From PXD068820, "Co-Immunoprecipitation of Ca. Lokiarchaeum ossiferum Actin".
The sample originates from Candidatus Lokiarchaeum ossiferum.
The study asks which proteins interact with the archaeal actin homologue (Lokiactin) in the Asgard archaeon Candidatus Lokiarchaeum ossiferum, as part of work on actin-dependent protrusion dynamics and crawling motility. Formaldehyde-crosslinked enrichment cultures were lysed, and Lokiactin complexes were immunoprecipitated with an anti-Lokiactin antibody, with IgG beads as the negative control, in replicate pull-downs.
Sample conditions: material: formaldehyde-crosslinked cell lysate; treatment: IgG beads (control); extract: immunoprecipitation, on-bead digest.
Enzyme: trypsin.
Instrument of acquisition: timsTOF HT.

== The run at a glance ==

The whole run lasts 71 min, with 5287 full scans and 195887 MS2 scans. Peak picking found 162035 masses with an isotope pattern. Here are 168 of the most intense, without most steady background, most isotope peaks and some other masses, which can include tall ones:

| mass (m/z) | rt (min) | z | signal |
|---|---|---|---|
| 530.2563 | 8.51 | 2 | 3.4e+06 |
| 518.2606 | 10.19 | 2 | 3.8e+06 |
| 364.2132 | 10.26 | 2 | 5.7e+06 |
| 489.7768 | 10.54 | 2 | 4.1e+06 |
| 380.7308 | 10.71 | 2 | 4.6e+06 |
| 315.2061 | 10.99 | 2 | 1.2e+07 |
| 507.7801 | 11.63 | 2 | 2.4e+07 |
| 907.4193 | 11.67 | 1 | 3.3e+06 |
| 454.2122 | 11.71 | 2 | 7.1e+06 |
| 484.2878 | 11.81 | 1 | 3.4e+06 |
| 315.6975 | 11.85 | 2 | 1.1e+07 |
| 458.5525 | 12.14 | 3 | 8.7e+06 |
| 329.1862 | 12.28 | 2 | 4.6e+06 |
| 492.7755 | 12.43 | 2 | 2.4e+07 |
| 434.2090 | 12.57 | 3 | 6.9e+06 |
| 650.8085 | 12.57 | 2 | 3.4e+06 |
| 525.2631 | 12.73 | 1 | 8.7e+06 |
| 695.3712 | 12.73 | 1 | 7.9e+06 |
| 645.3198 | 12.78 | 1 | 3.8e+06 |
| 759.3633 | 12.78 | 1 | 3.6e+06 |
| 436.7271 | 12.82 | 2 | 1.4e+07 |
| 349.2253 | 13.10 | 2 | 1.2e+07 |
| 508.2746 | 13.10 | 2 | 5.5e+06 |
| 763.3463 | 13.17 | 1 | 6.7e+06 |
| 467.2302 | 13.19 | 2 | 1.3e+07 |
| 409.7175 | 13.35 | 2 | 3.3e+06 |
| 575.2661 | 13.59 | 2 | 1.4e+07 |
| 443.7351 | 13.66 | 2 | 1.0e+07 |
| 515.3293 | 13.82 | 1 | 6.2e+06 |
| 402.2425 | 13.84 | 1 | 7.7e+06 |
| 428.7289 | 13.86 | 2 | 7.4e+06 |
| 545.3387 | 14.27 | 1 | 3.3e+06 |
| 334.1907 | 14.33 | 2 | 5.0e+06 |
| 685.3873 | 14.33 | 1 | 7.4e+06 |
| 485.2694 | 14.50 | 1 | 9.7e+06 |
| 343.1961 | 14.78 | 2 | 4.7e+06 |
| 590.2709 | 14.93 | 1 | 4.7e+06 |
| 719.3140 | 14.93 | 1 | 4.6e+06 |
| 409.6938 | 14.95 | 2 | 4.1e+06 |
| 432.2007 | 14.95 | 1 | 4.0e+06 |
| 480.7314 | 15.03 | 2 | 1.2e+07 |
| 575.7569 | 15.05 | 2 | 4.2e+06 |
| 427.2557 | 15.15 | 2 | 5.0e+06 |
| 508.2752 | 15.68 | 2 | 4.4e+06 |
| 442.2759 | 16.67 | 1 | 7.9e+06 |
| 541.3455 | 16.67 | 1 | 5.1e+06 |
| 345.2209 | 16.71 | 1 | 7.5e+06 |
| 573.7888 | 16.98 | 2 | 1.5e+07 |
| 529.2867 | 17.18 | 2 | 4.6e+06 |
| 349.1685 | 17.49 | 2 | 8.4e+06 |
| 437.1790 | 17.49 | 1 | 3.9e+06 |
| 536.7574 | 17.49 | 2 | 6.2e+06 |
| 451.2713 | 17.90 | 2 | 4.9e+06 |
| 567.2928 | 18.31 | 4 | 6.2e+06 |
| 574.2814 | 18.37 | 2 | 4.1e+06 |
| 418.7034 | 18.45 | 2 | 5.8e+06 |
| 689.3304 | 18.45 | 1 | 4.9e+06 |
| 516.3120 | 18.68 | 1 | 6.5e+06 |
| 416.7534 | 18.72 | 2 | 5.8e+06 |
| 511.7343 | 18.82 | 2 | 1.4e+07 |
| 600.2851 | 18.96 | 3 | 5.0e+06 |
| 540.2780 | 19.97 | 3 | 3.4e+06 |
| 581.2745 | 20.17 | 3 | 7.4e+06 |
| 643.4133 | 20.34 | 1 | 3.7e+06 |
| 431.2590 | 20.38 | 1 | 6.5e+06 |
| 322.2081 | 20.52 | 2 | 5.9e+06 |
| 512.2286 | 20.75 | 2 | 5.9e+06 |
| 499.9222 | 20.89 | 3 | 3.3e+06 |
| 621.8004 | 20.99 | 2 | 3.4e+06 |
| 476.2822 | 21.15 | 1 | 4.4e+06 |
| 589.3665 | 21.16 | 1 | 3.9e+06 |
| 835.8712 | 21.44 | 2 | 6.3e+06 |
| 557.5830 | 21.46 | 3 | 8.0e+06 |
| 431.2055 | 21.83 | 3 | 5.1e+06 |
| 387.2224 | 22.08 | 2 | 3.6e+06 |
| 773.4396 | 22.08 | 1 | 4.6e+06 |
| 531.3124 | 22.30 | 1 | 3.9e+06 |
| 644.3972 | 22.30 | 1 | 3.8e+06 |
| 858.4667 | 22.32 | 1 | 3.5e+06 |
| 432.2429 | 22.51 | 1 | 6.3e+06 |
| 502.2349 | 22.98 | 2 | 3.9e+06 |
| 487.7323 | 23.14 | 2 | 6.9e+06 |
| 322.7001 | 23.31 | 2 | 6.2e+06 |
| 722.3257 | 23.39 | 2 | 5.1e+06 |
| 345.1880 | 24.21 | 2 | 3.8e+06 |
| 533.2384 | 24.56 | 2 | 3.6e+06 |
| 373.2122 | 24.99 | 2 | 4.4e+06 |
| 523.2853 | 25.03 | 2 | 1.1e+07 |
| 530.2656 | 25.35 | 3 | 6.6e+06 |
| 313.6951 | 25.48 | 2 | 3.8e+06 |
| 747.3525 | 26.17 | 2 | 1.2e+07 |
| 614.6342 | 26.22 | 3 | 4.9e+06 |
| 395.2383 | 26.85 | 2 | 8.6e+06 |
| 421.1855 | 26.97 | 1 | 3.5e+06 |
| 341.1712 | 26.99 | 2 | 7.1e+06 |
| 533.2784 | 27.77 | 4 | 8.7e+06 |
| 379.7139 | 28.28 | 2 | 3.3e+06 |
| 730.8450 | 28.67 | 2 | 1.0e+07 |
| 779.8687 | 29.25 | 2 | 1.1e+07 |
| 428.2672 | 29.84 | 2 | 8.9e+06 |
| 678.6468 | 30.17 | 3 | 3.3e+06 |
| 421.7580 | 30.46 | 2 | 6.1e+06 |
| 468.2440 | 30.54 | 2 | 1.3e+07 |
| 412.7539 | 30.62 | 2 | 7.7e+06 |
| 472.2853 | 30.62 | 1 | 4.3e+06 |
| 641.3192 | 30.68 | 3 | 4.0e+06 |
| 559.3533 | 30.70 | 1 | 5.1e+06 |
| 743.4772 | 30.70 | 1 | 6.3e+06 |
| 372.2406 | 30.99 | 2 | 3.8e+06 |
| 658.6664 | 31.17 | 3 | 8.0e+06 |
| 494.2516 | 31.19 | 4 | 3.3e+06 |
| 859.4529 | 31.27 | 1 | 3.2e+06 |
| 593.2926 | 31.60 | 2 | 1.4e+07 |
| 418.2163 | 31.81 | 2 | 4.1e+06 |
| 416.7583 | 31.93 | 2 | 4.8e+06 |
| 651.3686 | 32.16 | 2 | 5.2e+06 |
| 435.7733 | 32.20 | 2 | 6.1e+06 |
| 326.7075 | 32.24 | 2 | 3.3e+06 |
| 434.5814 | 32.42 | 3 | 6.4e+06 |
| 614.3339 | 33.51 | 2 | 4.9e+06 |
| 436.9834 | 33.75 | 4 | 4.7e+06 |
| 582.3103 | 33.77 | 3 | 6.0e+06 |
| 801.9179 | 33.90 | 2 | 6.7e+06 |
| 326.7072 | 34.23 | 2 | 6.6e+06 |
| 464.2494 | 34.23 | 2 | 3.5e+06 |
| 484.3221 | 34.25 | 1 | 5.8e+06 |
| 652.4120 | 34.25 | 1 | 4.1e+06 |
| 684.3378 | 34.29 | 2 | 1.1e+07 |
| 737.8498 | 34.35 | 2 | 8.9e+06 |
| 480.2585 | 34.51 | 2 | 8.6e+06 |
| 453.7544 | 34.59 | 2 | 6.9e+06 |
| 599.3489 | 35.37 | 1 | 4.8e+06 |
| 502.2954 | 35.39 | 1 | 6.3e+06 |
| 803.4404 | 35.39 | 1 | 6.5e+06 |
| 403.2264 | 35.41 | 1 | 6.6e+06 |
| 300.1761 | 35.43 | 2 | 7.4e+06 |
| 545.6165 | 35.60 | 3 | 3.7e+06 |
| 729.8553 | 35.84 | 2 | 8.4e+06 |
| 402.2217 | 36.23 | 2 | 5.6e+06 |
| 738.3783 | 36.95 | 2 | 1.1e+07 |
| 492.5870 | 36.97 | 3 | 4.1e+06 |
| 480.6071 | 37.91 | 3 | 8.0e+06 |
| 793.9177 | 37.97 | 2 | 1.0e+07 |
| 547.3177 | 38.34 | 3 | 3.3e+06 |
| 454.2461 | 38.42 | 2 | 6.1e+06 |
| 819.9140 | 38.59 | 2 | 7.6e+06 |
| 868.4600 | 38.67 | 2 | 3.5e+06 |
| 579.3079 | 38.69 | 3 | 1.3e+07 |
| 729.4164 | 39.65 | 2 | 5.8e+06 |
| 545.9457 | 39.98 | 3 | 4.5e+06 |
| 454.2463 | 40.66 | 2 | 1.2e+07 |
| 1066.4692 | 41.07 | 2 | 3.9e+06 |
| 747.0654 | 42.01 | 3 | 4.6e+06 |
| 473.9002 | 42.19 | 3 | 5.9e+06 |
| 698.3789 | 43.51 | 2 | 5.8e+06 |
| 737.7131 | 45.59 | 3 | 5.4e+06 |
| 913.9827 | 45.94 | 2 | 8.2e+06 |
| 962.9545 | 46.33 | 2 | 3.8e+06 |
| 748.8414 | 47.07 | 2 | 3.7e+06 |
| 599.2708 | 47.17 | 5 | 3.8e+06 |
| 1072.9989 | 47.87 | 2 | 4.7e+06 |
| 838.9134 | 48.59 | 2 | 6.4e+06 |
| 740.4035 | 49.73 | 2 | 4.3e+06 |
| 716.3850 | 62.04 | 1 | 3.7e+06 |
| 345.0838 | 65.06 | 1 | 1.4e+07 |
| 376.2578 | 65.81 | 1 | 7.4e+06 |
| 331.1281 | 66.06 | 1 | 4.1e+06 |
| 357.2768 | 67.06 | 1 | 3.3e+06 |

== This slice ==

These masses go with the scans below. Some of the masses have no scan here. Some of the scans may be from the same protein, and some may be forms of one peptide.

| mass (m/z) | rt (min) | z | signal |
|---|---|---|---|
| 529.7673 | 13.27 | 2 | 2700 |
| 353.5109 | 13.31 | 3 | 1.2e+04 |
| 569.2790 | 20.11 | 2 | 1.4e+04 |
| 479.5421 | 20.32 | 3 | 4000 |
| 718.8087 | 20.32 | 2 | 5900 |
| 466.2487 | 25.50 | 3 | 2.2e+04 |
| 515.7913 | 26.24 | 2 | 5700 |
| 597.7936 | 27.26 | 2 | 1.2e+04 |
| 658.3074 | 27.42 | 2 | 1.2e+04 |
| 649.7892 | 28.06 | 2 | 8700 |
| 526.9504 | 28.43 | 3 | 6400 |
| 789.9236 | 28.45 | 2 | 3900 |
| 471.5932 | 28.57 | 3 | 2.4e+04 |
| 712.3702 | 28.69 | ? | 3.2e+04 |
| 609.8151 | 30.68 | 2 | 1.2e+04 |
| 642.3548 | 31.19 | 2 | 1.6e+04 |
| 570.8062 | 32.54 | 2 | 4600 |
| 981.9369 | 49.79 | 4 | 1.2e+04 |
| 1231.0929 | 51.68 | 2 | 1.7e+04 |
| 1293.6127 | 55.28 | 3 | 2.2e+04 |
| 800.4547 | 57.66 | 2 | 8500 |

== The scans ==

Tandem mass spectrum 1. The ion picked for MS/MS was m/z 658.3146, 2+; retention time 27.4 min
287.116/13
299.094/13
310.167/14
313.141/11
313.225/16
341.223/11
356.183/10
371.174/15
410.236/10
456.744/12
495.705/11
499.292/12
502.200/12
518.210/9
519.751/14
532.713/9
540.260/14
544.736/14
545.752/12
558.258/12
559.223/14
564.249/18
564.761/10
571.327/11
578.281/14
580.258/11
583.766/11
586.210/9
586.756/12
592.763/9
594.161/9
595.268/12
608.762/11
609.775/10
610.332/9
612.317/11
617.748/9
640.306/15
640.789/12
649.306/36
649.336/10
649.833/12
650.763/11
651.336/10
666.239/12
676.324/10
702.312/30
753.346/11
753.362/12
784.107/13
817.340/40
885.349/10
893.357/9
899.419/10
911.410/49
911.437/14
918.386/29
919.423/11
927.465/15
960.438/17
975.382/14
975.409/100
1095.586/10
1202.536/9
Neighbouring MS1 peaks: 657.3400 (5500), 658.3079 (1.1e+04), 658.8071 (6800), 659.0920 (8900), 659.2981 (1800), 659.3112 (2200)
Suggested sequence: not identified

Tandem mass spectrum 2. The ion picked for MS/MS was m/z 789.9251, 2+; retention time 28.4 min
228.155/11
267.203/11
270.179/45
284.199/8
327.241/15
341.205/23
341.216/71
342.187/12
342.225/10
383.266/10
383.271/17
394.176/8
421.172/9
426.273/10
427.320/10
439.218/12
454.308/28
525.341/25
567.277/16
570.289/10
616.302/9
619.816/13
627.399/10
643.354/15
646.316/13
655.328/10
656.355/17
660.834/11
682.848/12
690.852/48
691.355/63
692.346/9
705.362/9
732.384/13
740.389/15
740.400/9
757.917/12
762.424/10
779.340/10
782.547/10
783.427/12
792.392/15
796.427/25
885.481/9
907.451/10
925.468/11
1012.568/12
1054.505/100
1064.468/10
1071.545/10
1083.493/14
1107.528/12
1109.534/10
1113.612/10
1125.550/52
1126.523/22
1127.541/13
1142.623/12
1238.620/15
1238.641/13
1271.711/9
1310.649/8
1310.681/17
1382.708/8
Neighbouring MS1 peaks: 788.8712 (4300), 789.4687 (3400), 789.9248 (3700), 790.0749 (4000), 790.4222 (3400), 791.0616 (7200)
Suggested sequence: VVAAIAEETKQEYK [almost certain, 99%]
From: Phosphoribosylamine--glycine ligase (purD, A0ABY6HXU8)
Peak identities: 439.218 [y3], 567.277 [y4], 796.427 [y6], 925.468 [y7], 1054.505 [y8], 1125.550 [y9], 1238.620 [y10], 619.816 [y10^2+], 655.328 [y11^2+], 690.852 [y12^2+], 740.389 [y13^2+], 270.179 [b3], 341.216 [b4], 454.308 [b5], 525.341 [b6], 783.427 [b8], 1012.568 [b10], 907.451 [y7-18], 1107.528 [y9-18], 421.172 [QEY internal], 691.355 [y12^2+ M+1]

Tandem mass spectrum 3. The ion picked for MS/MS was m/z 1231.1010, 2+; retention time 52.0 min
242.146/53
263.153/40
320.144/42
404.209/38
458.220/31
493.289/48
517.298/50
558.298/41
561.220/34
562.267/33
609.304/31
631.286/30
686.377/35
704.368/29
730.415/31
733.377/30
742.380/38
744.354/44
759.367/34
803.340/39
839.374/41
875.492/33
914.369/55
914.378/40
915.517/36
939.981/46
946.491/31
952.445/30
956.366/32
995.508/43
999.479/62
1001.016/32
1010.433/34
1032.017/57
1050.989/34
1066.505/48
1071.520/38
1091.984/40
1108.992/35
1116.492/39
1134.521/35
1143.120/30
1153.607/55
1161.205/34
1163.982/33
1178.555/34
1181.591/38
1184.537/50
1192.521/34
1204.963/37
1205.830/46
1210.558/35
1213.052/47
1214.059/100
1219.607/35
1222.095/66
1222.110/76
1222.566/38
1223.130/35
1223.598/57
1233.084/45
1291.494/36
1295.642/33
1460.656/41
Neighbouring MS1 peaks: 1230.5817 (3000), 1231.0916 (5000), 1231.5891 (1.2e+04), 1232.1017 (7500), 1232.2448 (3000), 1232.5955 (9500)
Suggested sequence: none found

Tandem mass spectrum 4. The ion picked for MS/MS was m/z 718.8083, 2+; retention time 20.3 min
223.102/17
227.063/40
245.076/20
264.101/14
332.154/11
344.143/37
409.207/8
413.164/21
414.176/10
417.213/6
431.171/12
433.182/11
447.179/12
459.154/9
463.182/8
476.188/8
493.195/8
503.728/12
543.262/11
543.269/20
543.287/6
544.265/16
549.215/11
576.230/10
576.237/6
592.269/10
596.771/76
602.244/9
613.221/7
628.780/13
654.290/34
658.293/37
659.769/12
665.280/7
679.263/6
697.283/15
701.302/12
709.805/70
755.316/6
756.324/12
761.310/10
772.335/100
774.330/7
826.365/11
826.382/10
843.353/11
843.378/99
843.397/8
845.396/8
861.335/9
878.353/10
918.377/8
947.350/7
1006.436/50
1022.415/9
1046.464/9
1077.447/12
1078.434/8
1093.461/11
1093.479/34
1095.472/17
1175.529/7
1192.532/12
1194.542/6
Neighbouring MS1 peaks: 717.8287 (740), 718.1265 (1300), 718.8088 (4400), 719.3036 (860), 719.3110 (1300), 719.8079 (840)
Suggested sequence: EDVSYANDQMHK [almost certain, 99%]
From: Phosphoribosylamine--glycine ligase (purD, A0ABY6HXU8)
Peak identities: 543.269 [y4], 658.293 [y5], 772.335 [y6], 843.378 [y7], 1006.436 [y8], 503.728 [y8^2+], 1093.479 [y9], 1192.532 [y10], 596.771 [y10^2+], 654.290 [y11^2+], 245.076 [b2], 344.143 [b3], 431.171 [b4], 665.280 [b6], 1022.415 [b9], 755.316 [y6-17], 826.365 [y7-17], 1175.529 [y10-17], 227.063 [b2-18], 413.164 [b4-18], 576.230 [b5-18], 761.310 [b7-18], 709.805 [precursor-18^2+]

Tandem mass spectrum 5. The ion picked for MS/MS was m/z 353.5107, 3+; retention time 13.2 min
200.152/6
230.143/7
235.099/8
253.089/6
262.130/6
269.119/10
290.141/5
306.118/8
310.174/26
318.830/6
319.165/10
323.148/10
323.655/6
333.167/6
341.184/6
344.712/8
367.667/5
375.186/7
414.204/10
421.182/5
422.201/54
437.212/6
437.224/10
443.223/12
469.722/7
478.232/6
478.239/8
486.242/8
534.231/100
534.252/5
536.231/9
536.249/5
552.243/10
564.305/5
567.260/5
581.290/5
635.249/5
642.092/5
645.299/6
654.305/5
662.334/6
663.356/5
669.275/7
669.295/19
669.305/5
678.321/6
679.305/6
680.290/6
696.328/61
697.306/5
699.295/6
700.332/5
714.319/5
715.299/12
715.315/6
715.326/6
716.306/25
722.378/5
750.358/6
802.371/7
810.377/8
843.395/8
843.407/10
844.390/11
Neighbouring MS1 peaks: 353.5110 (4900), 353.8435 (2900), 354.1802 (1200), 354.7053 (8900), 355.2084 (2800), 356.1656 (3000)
Suggested sequence: SKFDRDYK [highly likely, 90%]
From: GTP-binding protein (NEF87_004396, A0ABY6HXM2)
Peak identities: 310.174 [y2], 696.328 [y5], 843.395 [y6], 422.201 [y6^2+], 486.242 [y7^2+], 478.232 [b4], 375.186 [b6^2+], 678.321 [y5-18], 679.305 [y5-17], 534.231 [FDRD internal]

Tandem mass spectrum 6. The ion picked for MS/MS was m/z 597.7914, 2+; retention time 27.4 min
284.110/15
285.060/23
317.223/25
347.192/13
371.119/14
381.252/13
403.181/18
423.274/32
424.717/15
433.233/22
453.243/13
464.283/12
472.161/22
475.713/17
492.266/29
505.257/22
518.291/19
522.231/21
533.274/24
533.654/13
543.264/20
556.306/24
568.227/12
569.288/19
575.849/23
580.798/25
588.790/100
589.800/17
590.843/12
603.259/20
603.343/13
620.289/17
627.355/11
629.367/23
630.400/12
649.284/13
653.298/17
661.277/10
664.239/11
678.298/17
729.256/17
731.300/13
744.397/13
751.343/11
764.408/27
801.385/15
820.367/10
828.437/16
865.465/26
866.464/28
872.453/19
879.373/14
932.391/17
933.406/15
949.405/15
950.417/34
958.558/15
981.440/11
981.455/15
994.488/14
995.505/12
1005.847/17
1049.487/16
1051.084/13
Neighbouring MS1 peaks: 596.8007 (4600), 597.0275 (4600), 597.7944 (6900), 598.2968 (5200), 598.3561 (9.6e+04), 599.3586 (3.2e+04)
Suggested sequence: EAETHYFAVK [almost certain, 99%]
From: Chromosome partition protein Smc (NEF87_003143, A0ABY6HTL7)
Peak identities: 317.223 [y3], 464.283 [y4], 627.355 [y5], 764.408 [y6], 865.465 [y7], 433.233 [y7^2+], 994.488 [y8], 533.274 [y9^2+], 568.227 [b5], 731.300 [b6], 949.405 [b8], 424.717 [y7-17^2+], 588.790 [precursor-18^2+], 866.464 [y7 M+1]

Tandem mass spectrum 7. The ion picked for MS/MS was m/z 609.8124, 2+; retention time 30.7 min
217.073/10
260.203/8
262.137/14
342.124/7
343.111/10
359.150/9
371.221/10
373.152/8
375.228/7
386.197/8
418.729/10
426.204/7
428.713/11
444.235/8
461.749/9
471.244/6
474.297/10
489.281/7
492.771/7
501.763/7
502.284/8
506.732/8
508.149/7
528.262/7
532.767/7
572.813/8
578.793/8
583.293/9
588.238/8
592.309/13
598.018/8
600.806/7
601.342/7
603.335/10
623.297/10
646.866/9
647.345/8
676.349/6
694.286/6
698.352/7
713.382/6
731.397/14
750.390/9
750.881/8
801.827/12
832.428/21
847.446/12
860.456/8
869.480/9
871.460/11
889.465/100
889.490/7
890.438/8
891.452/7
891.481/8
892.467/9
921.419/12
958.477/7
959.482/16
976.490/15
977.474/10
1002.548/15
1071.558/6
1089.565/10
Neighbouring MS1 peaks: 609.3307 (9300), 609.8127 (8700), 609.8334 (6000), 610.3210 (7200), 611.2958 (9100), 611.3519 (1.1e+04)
Suggested sequence: TDIGTQEVLDK [almost certain, 99%]
From: Phosphoribosylamine--glycine ligase (purD, A0ABY6HXU8)
Peak identities: 262.137 [y2], 375.228 [y3], 474.297 [y4], 603.335 [y5], 731.397 [y6], 832.428 [y7], 889.465 [y8], 1002.548 [y9], 713.382 [y6-18], 871.460 [y8-18], 492.771 [y9-18^2+], 600.806 [precursor-18^2+]

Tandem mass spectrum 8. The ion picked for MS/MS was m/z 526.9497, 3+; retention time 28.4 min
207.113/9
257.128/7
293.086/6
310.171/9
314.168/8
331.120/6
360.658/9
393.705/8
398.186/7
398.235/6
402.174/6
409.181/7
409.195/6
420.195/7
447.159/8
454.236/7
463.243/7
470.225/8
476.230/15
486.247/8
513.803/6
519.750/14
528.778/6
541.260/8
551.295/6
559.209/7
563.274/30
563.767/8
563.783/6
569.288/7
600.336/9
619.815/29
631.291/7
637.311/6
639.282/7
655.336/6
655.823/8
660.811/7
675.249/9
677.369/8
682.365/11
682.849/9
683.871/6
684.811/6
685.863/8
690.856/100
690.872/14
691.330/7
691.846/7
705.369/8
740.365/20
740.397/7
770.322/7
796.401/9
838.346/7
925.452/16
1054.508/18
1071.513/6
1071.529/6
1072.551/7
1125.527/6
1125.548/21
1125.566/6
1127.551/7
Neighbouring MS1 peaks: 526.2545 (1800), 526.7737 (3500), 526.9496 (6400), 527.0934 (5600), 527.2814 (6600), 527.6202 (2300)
Same neutral mass as scan 2, at another charge and at about the same time. Shared peaks include scan 2's y7, y8, y9, y10^2+, y11^2+, y12^2+ and y13^2+.
Suggested sequence: VVAAIAEETKQEYK [almost certain, 99%]
From: Phosphoribosylamine--glycine ligase (purD, A0ABY6HXU8)
Peak identities: 310.171 [y2], 925.452 [y7], 463.243 [y7^2+], 1054.508 [y8], 1125.548 [y9], 563.274 [y9^2+], 619.815 [y10^2+], 655.336 [y11^2+], 690.856 [y12^2+], 740.397 [y13^2+], 677.369 [y5-18], 454.236 [y7-18^2+]

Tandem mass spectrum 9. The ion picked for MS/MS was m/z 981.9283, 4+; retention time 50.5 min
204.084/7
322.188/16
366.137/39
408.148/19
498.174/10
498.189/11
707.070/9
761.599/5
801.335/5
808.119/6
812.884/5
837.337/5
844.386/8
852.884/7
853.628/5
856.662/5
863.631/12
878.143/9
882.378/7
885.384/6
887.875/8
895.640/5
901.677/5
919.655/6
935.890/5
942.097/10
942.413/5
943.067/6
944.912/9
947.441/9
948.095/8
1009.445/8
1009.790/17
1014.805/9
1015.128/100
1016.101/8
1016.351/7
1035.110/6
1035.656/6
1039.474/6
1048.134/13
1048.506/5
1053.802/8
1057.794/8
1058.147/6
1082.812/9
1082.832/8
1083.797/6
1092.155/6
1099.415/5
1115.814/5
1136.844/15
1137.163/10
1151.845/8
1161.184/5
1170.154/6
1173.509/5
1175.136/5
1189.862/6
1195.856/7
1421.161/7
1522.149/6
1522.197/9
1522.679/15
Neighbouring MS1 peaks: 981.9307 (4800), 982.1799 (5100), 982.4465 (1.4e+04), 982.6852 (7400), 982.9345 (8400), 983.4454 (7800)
Suggested sequence: no peptide assigned

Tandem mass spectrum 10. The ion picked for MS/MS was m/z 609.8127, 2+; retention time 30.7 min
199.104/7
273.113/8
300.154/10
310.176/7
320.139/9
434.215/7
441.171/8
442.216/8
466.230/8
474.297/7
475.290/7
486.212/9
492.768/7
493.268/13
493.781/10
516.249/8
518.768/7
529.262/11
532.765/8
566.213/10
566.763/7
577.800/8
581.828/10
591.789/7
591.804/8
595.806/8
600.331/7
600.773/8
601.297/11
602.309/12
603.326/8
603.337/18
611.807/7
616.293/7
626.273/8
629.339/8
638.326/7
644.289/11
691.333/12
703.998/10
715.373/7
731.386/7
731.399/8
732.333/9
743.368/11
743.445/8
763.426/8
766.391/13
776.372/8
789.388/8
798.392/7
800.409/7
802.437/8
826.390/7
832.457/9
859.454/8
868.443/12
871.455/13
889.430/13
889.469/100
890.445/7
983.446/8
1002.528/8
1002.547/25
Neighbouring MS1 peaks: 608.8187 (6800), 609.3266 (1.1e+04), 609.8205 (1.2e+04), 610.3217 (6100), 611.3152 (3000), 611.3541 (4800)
The same precursor as scan 7 and at about the same time. Shared peaks include scan 7's y4, y5, y6, y8 and y9.
Suggested sequence: TDIGTQEVLDK [almost certain, 99%]
From: Phosphoribosylamine--glycine ligase (purD, A0ABY6HXU8)
Peak identities: 474.297 [y4], 603.337 [y5], 731.399 [y6], 832.457 [y7], 889.469 [y8], 1002.547 [y9], 616.293 [b6], 871.455 [y8-18], 492.768 [y9-18^2+], 493.268 [y9-17^2+], 826.390 [b8-18], 601.297 [precursor-17^2+]

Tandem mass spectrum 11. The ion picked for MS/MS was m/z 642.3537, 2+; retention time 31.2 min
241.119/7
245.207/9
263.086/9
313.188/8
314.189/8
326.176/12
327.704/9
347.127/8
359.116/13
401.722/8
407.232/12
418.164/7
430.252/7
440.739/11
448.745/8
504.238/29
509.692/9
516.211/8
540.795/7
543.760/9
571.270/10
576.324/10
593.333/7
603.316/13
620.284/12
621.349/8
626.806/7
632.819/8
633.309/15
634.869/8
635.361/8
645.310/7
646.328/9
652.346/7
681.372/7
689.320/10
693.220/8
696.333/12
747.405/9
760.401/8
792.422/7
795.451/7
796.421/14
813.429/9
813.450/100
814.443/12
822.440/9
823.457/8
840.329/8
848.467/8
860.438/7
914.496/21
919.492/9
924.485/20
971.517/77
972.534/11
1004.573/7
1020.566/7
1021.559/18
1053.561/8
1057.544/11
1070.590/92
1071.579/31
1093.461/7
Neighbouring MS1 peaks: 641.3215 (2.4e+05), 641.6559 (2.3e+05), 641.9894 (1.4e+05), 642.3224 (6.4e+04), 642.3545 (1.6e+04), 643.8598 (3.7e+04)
Suggested sequence: NVVGTPLVQDNK [almost certain, 99%]
From: Phosphoribosylamine--glycine ligase (purD, A0ABY6HXU8)
Peak identities: 504.238 [y4], 603.316 [y5], 813.450 [y7], 407.232 [y7^2+], 914.496 [y8], 971.517 [y9], 1070.590 [y10], 313.188 [b3], 796.421 [y7-17], 448.745 [y8-18^2+], 1053.561 [y10-17], 576.324 [y11-18^2+]

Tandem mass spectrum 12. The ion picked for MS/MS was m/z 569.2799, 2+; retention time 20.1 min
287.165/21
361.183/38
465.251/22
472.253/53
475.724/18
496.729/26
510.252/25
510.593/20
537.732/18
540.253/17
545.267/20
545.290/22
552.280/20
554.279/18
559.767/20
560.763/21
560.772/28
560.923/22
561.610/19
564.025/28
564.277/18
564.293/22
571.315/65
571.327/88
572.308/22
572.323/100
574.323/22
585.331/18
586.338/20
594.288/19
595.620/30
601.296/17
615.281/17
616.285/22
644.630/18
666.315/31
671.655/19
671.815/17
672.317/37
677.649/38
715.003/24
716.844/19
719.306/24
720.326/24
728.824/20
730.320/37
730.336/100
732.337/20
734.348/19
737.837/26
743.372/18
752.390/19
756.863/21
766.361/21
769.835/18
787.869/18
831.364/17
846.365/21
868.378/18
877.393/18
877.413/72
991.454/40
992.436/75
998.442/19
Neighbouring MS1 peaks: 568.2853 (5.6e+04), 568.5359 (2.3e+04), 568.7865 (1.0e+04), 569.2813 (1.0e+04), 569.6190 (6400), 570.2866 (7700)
Suggested sequence: RISDEEFNK [almost certain, 99%]
From: Methyltransferase type 11 domain-containing protein (NEF87_004355, A0ABY6HX13)
Peak identities: 666.315 [y5], 868.378 [y7], 472.253 [b4], 601.296 [b5], 730.336 [b6], 877.413 [b7], 991.454 [b8], 560.763 [precursor-17^2+]

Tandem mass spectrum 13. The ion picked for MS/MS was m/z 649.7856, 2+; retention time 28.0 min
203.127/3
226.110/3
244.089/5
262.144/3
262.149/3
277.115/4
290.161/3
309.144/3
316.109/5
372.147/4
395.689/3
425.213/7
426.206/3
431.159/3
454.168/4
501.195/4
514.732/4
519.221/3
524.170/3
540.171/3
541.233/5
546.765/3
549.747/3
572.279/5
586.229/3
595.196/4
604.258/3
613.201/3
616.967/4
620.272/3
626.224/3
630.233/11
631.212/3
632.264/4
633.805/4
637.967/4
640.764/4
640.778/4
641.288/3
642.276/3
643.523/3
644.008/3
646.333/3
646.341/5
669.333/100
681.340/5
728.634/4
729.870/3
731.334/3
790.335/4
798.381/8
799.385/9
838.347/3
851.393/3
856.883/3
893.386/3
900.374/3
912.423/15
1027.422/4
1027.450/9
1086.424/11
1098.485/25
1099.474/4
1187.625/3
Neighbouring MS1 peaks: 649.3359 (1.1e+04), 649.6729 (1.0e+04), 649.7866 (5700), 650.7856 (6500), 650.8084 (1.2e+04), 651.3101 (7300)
Suggested sequence: AEADNEPFYSR [almost certain, 99%]
From: Phosphoglucosamine mutase (NEF87_000719, A0ABY6HPE6)
Peak identities: 262.149 [y2], 425.213 [y3], 572.279 [y4], 669.333 [y5], 798.381 [y6], 912.423 [y7], 1027.450 [y8], 1098.485 [y9], 549.747 [y9^2+], 501.195 [b5], 630.233 [b6], 541.233 [y9-17^2+], 613.201 [b6-17], 640.778 [precursor-18^2+]

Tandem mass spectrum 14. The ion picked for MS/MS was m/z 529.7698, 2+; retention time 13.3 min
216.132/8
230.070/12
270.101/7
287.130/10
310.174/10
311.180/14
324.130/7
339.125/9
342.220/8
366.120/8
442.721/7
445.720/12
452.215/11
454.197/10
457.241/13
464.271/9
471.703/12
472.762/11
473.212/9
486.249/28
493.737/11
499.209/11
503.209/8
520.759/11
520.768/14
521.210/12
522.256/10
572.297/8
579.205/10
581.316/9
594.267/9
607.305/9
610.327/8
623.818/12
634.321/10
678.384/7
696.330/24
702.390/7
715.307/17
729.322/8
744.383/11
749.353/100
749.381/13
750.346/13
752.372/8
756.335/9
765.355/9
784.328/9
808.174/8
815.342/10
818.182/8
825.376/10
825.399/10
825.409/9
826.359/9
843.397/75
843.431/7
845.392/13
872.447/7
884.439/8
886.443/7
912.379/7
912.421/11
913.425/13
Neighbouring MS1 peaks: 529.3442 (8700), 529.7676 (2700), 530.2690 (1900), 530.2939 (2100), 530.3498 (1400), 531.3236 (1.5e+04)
Same neutral mass as scan 5, in a different charge state and at about the same time. Shared peaks include scan 5's y2, y5, y6 and y7^2+.
Suggested sequence: SKFDRDYK [almost certain, 99%]
From: GTP-binding protein (NEF87_004396, A0ABY6HXM2)
Peak identities: 310.174 [y2], 696.330 [y5], 843.397 [y6], 486.249 [y7^2+], 216.132 [b2], 634.321 [b5], 749.353 [b6], 912.421 [b7], 825.399 [y6-18], 826.359 [y6-17], 520.759 [precursor-18^2+], 913.425 [b7 M+1]

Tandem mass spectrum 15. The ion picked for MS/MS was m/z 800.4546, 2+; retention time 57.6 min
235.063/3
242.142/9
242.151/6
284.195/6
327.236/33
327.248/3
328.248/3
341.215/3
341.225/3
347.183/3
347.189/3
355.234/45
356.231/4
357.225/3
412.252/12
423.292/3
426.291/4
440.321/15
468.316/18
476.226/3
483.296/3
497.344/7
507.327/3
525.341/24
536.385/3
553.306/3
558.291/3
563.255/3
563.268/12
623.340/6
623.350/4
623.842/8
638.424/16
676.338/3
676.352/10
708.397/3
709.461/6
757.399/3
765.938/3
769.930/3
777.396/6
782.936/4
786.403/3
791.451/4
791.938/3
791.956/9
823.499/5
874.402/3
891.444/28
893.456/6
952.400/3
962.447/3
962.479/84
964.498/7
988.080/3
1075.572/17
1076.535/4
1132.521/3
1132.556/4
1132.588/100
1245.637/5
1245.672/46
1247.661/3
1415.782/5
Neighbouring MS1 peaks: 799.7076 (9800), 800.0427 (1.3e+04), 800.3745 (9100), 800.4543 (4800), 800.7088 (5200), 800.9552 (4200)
Suggested sequence: AIGIIGIANTLSEAEK [almost certain, 99%]
From: Phosphoribosylamine--glycine ligase (purD, A0ABY6HXU8)
Peak identities: 347.189 [y3], 563.268 [y5], 676.352 [y6], 777.396 [y7], 891.444 [y8], 962.479 [y9], 1075.572 [y10], 1132.588 [y11], 1245.672 [y12], 623.340 [y12^2+], 1415.782 [y14], 708.397 [y14^2+], 242.151 [b3], 355.234 [b4], 468.316 [b5], 525.341 [b6], 638.424 [b7], 709.461 [b8], 823.499 [b9], 507.327 [b6-18], 440.321 [a5], 497.344 [a6], 791.451 [precursor-18^2+], 791.938 [precursor-17^2+], 284.195 [IGI internal], 623.842 [y12^2+ M+1]

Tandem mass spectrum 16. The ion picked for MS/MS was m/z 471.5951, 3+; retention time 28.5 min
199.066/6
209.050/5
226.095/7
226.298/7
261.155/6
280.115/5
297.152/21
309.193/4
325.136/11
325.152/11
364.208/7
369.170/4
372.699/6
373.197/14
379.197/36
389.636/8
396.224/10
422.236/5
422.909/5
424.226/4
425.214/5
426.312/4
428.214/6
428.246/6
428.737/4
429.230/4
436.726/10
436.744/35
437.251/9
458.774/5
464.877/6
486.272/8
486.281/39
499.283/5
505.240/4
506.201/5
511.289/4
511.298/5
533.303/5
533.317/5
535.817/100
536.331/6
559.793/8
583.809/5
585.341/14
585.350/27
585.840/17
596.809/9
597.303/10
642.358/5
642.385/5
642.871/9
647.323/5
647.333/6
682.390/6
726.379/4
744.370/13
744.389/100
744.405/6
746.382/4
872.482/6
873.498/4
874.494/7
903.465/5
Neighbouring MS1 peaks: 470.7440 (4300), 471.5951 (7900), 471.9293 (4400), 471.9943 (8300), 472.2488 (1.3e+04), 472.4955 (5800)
Suggested sequence: ENVVVKPDGLTGGK [almost certain, 99%]
From: Phosphoribosylamine--glycine ligase (purD, A0ABY6HXU8)
Peak identities: 261.155 [y3], 647.333 [y7], 744.389 [y8], 372.699 [y8^2+], 872.482 [y9], 436.744 [y9^2+], 486.281 [y10^2+], 535.817 [y11^2+], 585.350 [y12^2+], 642.358 [y13^2+], 726.379 [y8-18], 325.152 [b3-18], 424.226 [b4-18], 596.809 [b12-17^2+]

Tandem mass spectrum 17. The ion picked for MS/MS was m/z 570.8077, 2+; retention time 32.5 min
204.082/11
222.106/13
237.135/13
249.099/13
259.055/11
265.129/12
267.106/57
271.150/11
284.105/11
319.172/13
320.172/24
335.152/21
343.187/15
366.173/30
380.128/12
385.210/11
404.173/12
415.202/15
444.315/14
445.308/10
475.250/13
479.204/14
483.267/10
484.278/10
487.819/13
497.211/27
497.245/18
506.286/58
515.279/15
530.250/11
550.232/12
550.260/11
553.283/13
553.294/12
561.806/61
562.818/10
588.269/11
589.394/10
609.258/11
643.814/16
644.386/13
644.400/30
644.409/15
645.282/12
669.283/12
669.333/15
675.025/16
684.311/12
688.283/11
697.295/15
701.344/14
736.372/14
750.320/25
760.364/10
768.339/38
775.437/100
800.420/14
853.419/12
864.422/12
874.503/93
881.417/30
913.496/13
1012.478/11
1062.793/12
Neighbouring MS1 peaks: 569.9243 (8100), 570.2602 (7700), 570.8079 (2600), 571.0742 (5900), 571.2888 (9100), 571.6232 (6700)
Suggested sequence: EHVMAEALIK [almost certain, 99%]
From: Phosphoribosylamine--glycine ligase (purD, A0ABY6HXU8)
Peak identities: 444.315 [y4], 644.400 [y6], 775.437 [y7], 874.503 [y8], 506.286 [y9^2+], 267.106 [b2], 366.173 [b3], 497.211 [b4], 697.295 [b6], 768.339 [b7], 881.417 [b8], 249.099 [b2-18], 479.204 [b4-18], 750.320 [b7-18], 853.419 [a8], 561.806 [precursor-18^2+], 237.135 [HV internal], 385.210 [AEAL internal]

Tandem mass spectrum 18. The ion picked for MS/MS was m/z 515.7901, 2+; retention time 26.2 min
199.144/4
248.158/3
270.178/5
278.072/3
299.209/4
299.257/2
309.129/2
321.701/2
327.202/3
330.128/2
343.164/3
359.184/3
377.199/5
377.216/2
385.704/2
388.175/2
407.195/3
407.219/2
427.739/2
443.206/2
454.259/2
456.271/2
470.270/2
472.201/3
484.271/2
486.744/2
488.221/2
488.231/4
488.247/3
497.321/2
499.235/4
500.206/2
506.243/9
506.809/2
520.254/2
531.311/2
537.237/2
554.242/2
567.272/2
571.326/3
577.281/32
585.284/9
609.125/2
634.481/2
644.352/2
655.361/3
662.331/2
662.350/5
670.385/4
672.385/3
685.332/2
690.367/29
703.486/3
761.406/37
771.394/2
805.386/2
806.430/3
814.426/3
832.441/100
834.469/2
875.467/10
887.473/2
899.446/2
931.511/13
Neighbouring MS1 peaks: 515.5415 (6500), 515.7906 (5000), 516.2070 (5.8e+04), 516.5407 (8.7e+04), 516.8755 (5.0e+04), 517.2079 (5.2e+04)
Relative to scan 8, this peptide measures about 548.26 Da lighter. Moved by the same mass: that scan's y7 to 377.199 (y3 here), y8 to 506.243 (y4 here), y9 to 577.281 (y5 here).
Suggested sequence: VVAAIAEETK [almost certain, 99%]
From: Phosphoribosylamine--glycine ligase (purD, A0ABY6HXU8)
Peak identities: 248.158 [y2], 377.199 [y3], 506.243 [y4], 577.281 [y5], 690.367 [y6], 761.406 [y7], 832.441 [y8], 931.511 [y9], 199.144 [b2], 270.178 [b3], 488.231 [y4-18], 814.426 [y8-18], 327.202 [AAIA internal], 330.128 [AEE internal]

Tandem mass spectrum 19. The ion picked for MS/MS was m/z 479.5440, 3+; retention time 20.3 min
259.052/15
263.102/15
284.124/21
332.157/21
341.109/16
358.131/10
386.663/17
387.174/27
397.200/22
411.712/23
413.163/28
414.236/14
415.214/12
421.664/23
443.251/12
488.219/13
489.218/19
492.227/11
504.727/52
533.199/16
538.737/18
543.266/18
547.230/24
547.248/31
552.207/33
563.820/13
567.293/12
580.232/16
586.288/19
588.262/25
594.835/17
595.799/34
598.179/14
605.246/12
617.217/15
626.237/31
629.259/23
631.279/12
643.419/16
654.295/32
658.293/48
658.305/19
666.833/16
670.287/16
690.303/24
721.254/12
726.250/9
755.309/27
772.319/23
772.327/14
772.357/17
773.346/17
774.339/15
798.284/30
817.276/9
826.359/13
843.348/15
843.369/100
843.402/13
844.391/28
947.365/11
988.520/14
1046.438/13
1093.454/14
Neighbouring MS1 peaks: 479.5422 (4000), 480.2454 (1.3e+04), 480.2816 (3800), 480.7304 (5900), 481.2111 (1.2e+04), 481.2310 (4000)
Same neutral mass as scan 4, in a different charge state and at about the same time. Recurring here: that scan's y4, y5, y6, y7, y9 and y11^2+.
Suggested sequence: EDVSYANDQMHK [almost certain, 99%]
From: Phosphoribosylamine--glycine ligase (purD, A0ABY6HXU8)
Peak identities: 415.214 [y3], 543.266 [y4], 658.293 [y5], 772.327 [y6], 843.369 [y7], 1093.454 [y9], 547.248 [y9^2+], 654.295 [y11^2+], 397.200 [y3-18], 755.309 [y6-17], 826.359 [y7-17], 538.737 [y9-17^2+], 588.262 [y10-17^2+], 413.163 [b4-18], 358.131 [NDQ internal]

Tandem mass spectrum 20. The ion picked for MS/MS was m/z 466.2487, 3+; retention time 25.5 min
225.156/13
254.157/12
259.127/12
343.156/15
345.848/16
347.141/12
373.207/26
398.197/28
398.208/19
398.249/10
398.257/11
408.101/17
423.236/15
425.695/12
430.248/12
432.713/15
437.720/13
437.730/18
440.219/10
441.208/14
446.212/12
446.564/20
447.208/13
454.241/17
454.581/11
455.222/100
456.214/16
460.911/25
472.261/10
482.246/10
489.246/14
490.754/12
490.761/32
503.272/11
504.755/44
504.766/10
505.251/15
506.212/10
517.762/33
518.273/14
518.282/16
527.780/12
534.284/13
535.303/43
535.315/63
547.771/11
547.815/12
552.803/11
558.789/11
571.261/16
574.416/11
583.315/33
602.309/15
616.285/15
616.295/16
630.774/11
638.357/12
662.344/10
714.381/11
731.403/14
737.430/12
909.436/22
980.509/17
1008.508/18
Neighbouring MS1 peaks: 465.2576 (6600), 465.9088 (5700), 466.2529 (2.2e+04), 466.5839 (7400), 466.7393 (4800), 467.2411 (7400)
Suggested sequence: RIQHMENVLKE [almost certain, 98%]
From: Phosphoribosylamine--glycine ligase (purD, A0ABY6HXU8)
Peak identities: 731.403 [y6], 398.249 [b3], 535.315 [b4], 398.197 [b6^2+], 909.436 [b7], 455.222 [b7^2+], 1008.508 [b8], 504.755 [b8^2+], 259.127 [y2-17], 714.381 [y6-17], 518.282 [b4-17], 446.212 [b7-18^2+], 980.509 [a8]

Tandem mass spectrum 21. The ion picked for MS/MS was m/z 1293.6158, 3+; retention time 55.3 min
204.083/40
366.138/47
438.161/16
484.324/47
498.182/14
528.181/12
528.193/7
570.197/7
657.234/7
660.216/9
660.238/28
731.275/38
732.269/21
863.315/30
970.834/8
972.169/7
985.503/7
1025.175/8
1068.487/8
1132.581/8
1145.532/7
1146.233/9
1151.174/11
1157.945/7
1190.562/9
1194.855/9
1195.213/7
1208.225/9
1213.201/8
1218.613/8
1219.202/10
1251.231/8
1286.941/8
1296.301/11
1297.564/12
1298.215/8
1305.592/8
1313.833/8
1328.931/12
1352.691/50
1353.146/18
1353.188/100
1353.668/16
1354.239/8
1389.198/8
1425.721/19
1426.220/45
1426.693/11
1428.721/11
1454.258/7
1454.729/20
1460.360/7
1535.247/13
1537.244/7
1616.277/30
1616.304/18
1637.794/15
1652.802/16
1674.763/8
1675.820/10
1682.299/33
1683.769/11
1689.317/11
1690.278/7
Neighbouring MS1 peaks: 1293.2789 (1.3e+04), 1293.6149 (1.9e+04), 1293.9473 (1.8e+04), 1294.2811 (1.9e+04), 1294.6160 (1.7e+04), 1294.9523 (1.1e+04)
Suggested sequence: no confident match

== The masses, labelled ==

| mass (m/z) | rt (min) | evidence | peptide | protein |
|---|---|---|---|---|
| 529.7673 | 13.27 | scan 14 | SKFDRDYK | GTP-binding protein (A0ABY6HXM2) |
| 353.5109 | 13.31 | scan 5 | SKFDRDYK | GTP-binding protein (A0ABY6HXM2) |
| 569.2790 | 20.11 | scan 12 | RISDEEFNK | Methyltransferase type 11 domain-containing protein (A0ABY6HX13) |
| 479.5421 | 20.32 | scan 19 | EDVSYANDQMHK | purD |
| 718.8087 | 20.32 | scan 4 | EDVSYANDQMHK | purD |
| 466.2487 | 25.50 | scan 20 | RIQHMENVLKE | purD |
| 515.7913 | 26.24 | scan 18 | VVAAIAEETK | purD |
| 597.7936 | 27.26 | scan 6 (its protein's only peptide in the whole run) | EAETHYFAVK | Chromosome partition protein Smc (A0ABY6HTL7) (rests on one peptide) |
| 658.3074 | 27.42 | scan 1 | not assigned | - |
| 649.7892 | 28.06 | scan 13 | AEADNEPFYSR | Phosphoglucosamine mutase (A0ABY6HPE6) |
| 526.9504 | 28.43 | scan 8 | VVAAIAEETKQEYK | purD |
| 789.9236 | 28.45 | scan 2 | VVAAIAEETKQEYK | purD |
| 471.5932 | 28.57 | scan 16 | ENVVVKPDGLTGGK | purD |
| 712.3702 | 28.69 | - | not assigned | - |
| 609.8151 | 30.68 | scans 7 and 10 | TDIGTQEVLDK | purD |
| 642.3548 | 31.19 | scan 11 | NVVGTPLVQDNK | purD |
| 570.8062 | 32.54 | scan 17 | EHVMAEALIK | purD |
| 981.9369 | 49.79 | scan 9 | not assigned | - |
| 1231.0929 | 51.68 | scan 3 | not assigned | - |
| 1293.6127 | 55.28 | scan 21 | not assigned | - |
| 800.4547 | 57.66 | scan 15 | AIGIIGIANTLSEAEK | purD |

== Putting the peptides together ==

- Scans 2, 4, 7, 8, 10, 11, 15, 16, 17, 18, 19 and 20: 9 peptides of Phosphoribosylamine--glycine ligase (purD, A0ABY6HXU8). These scans cover residues 13-22, 143-156, 206-217, 247-272, 387-402 and 419-440 of its 440 residues.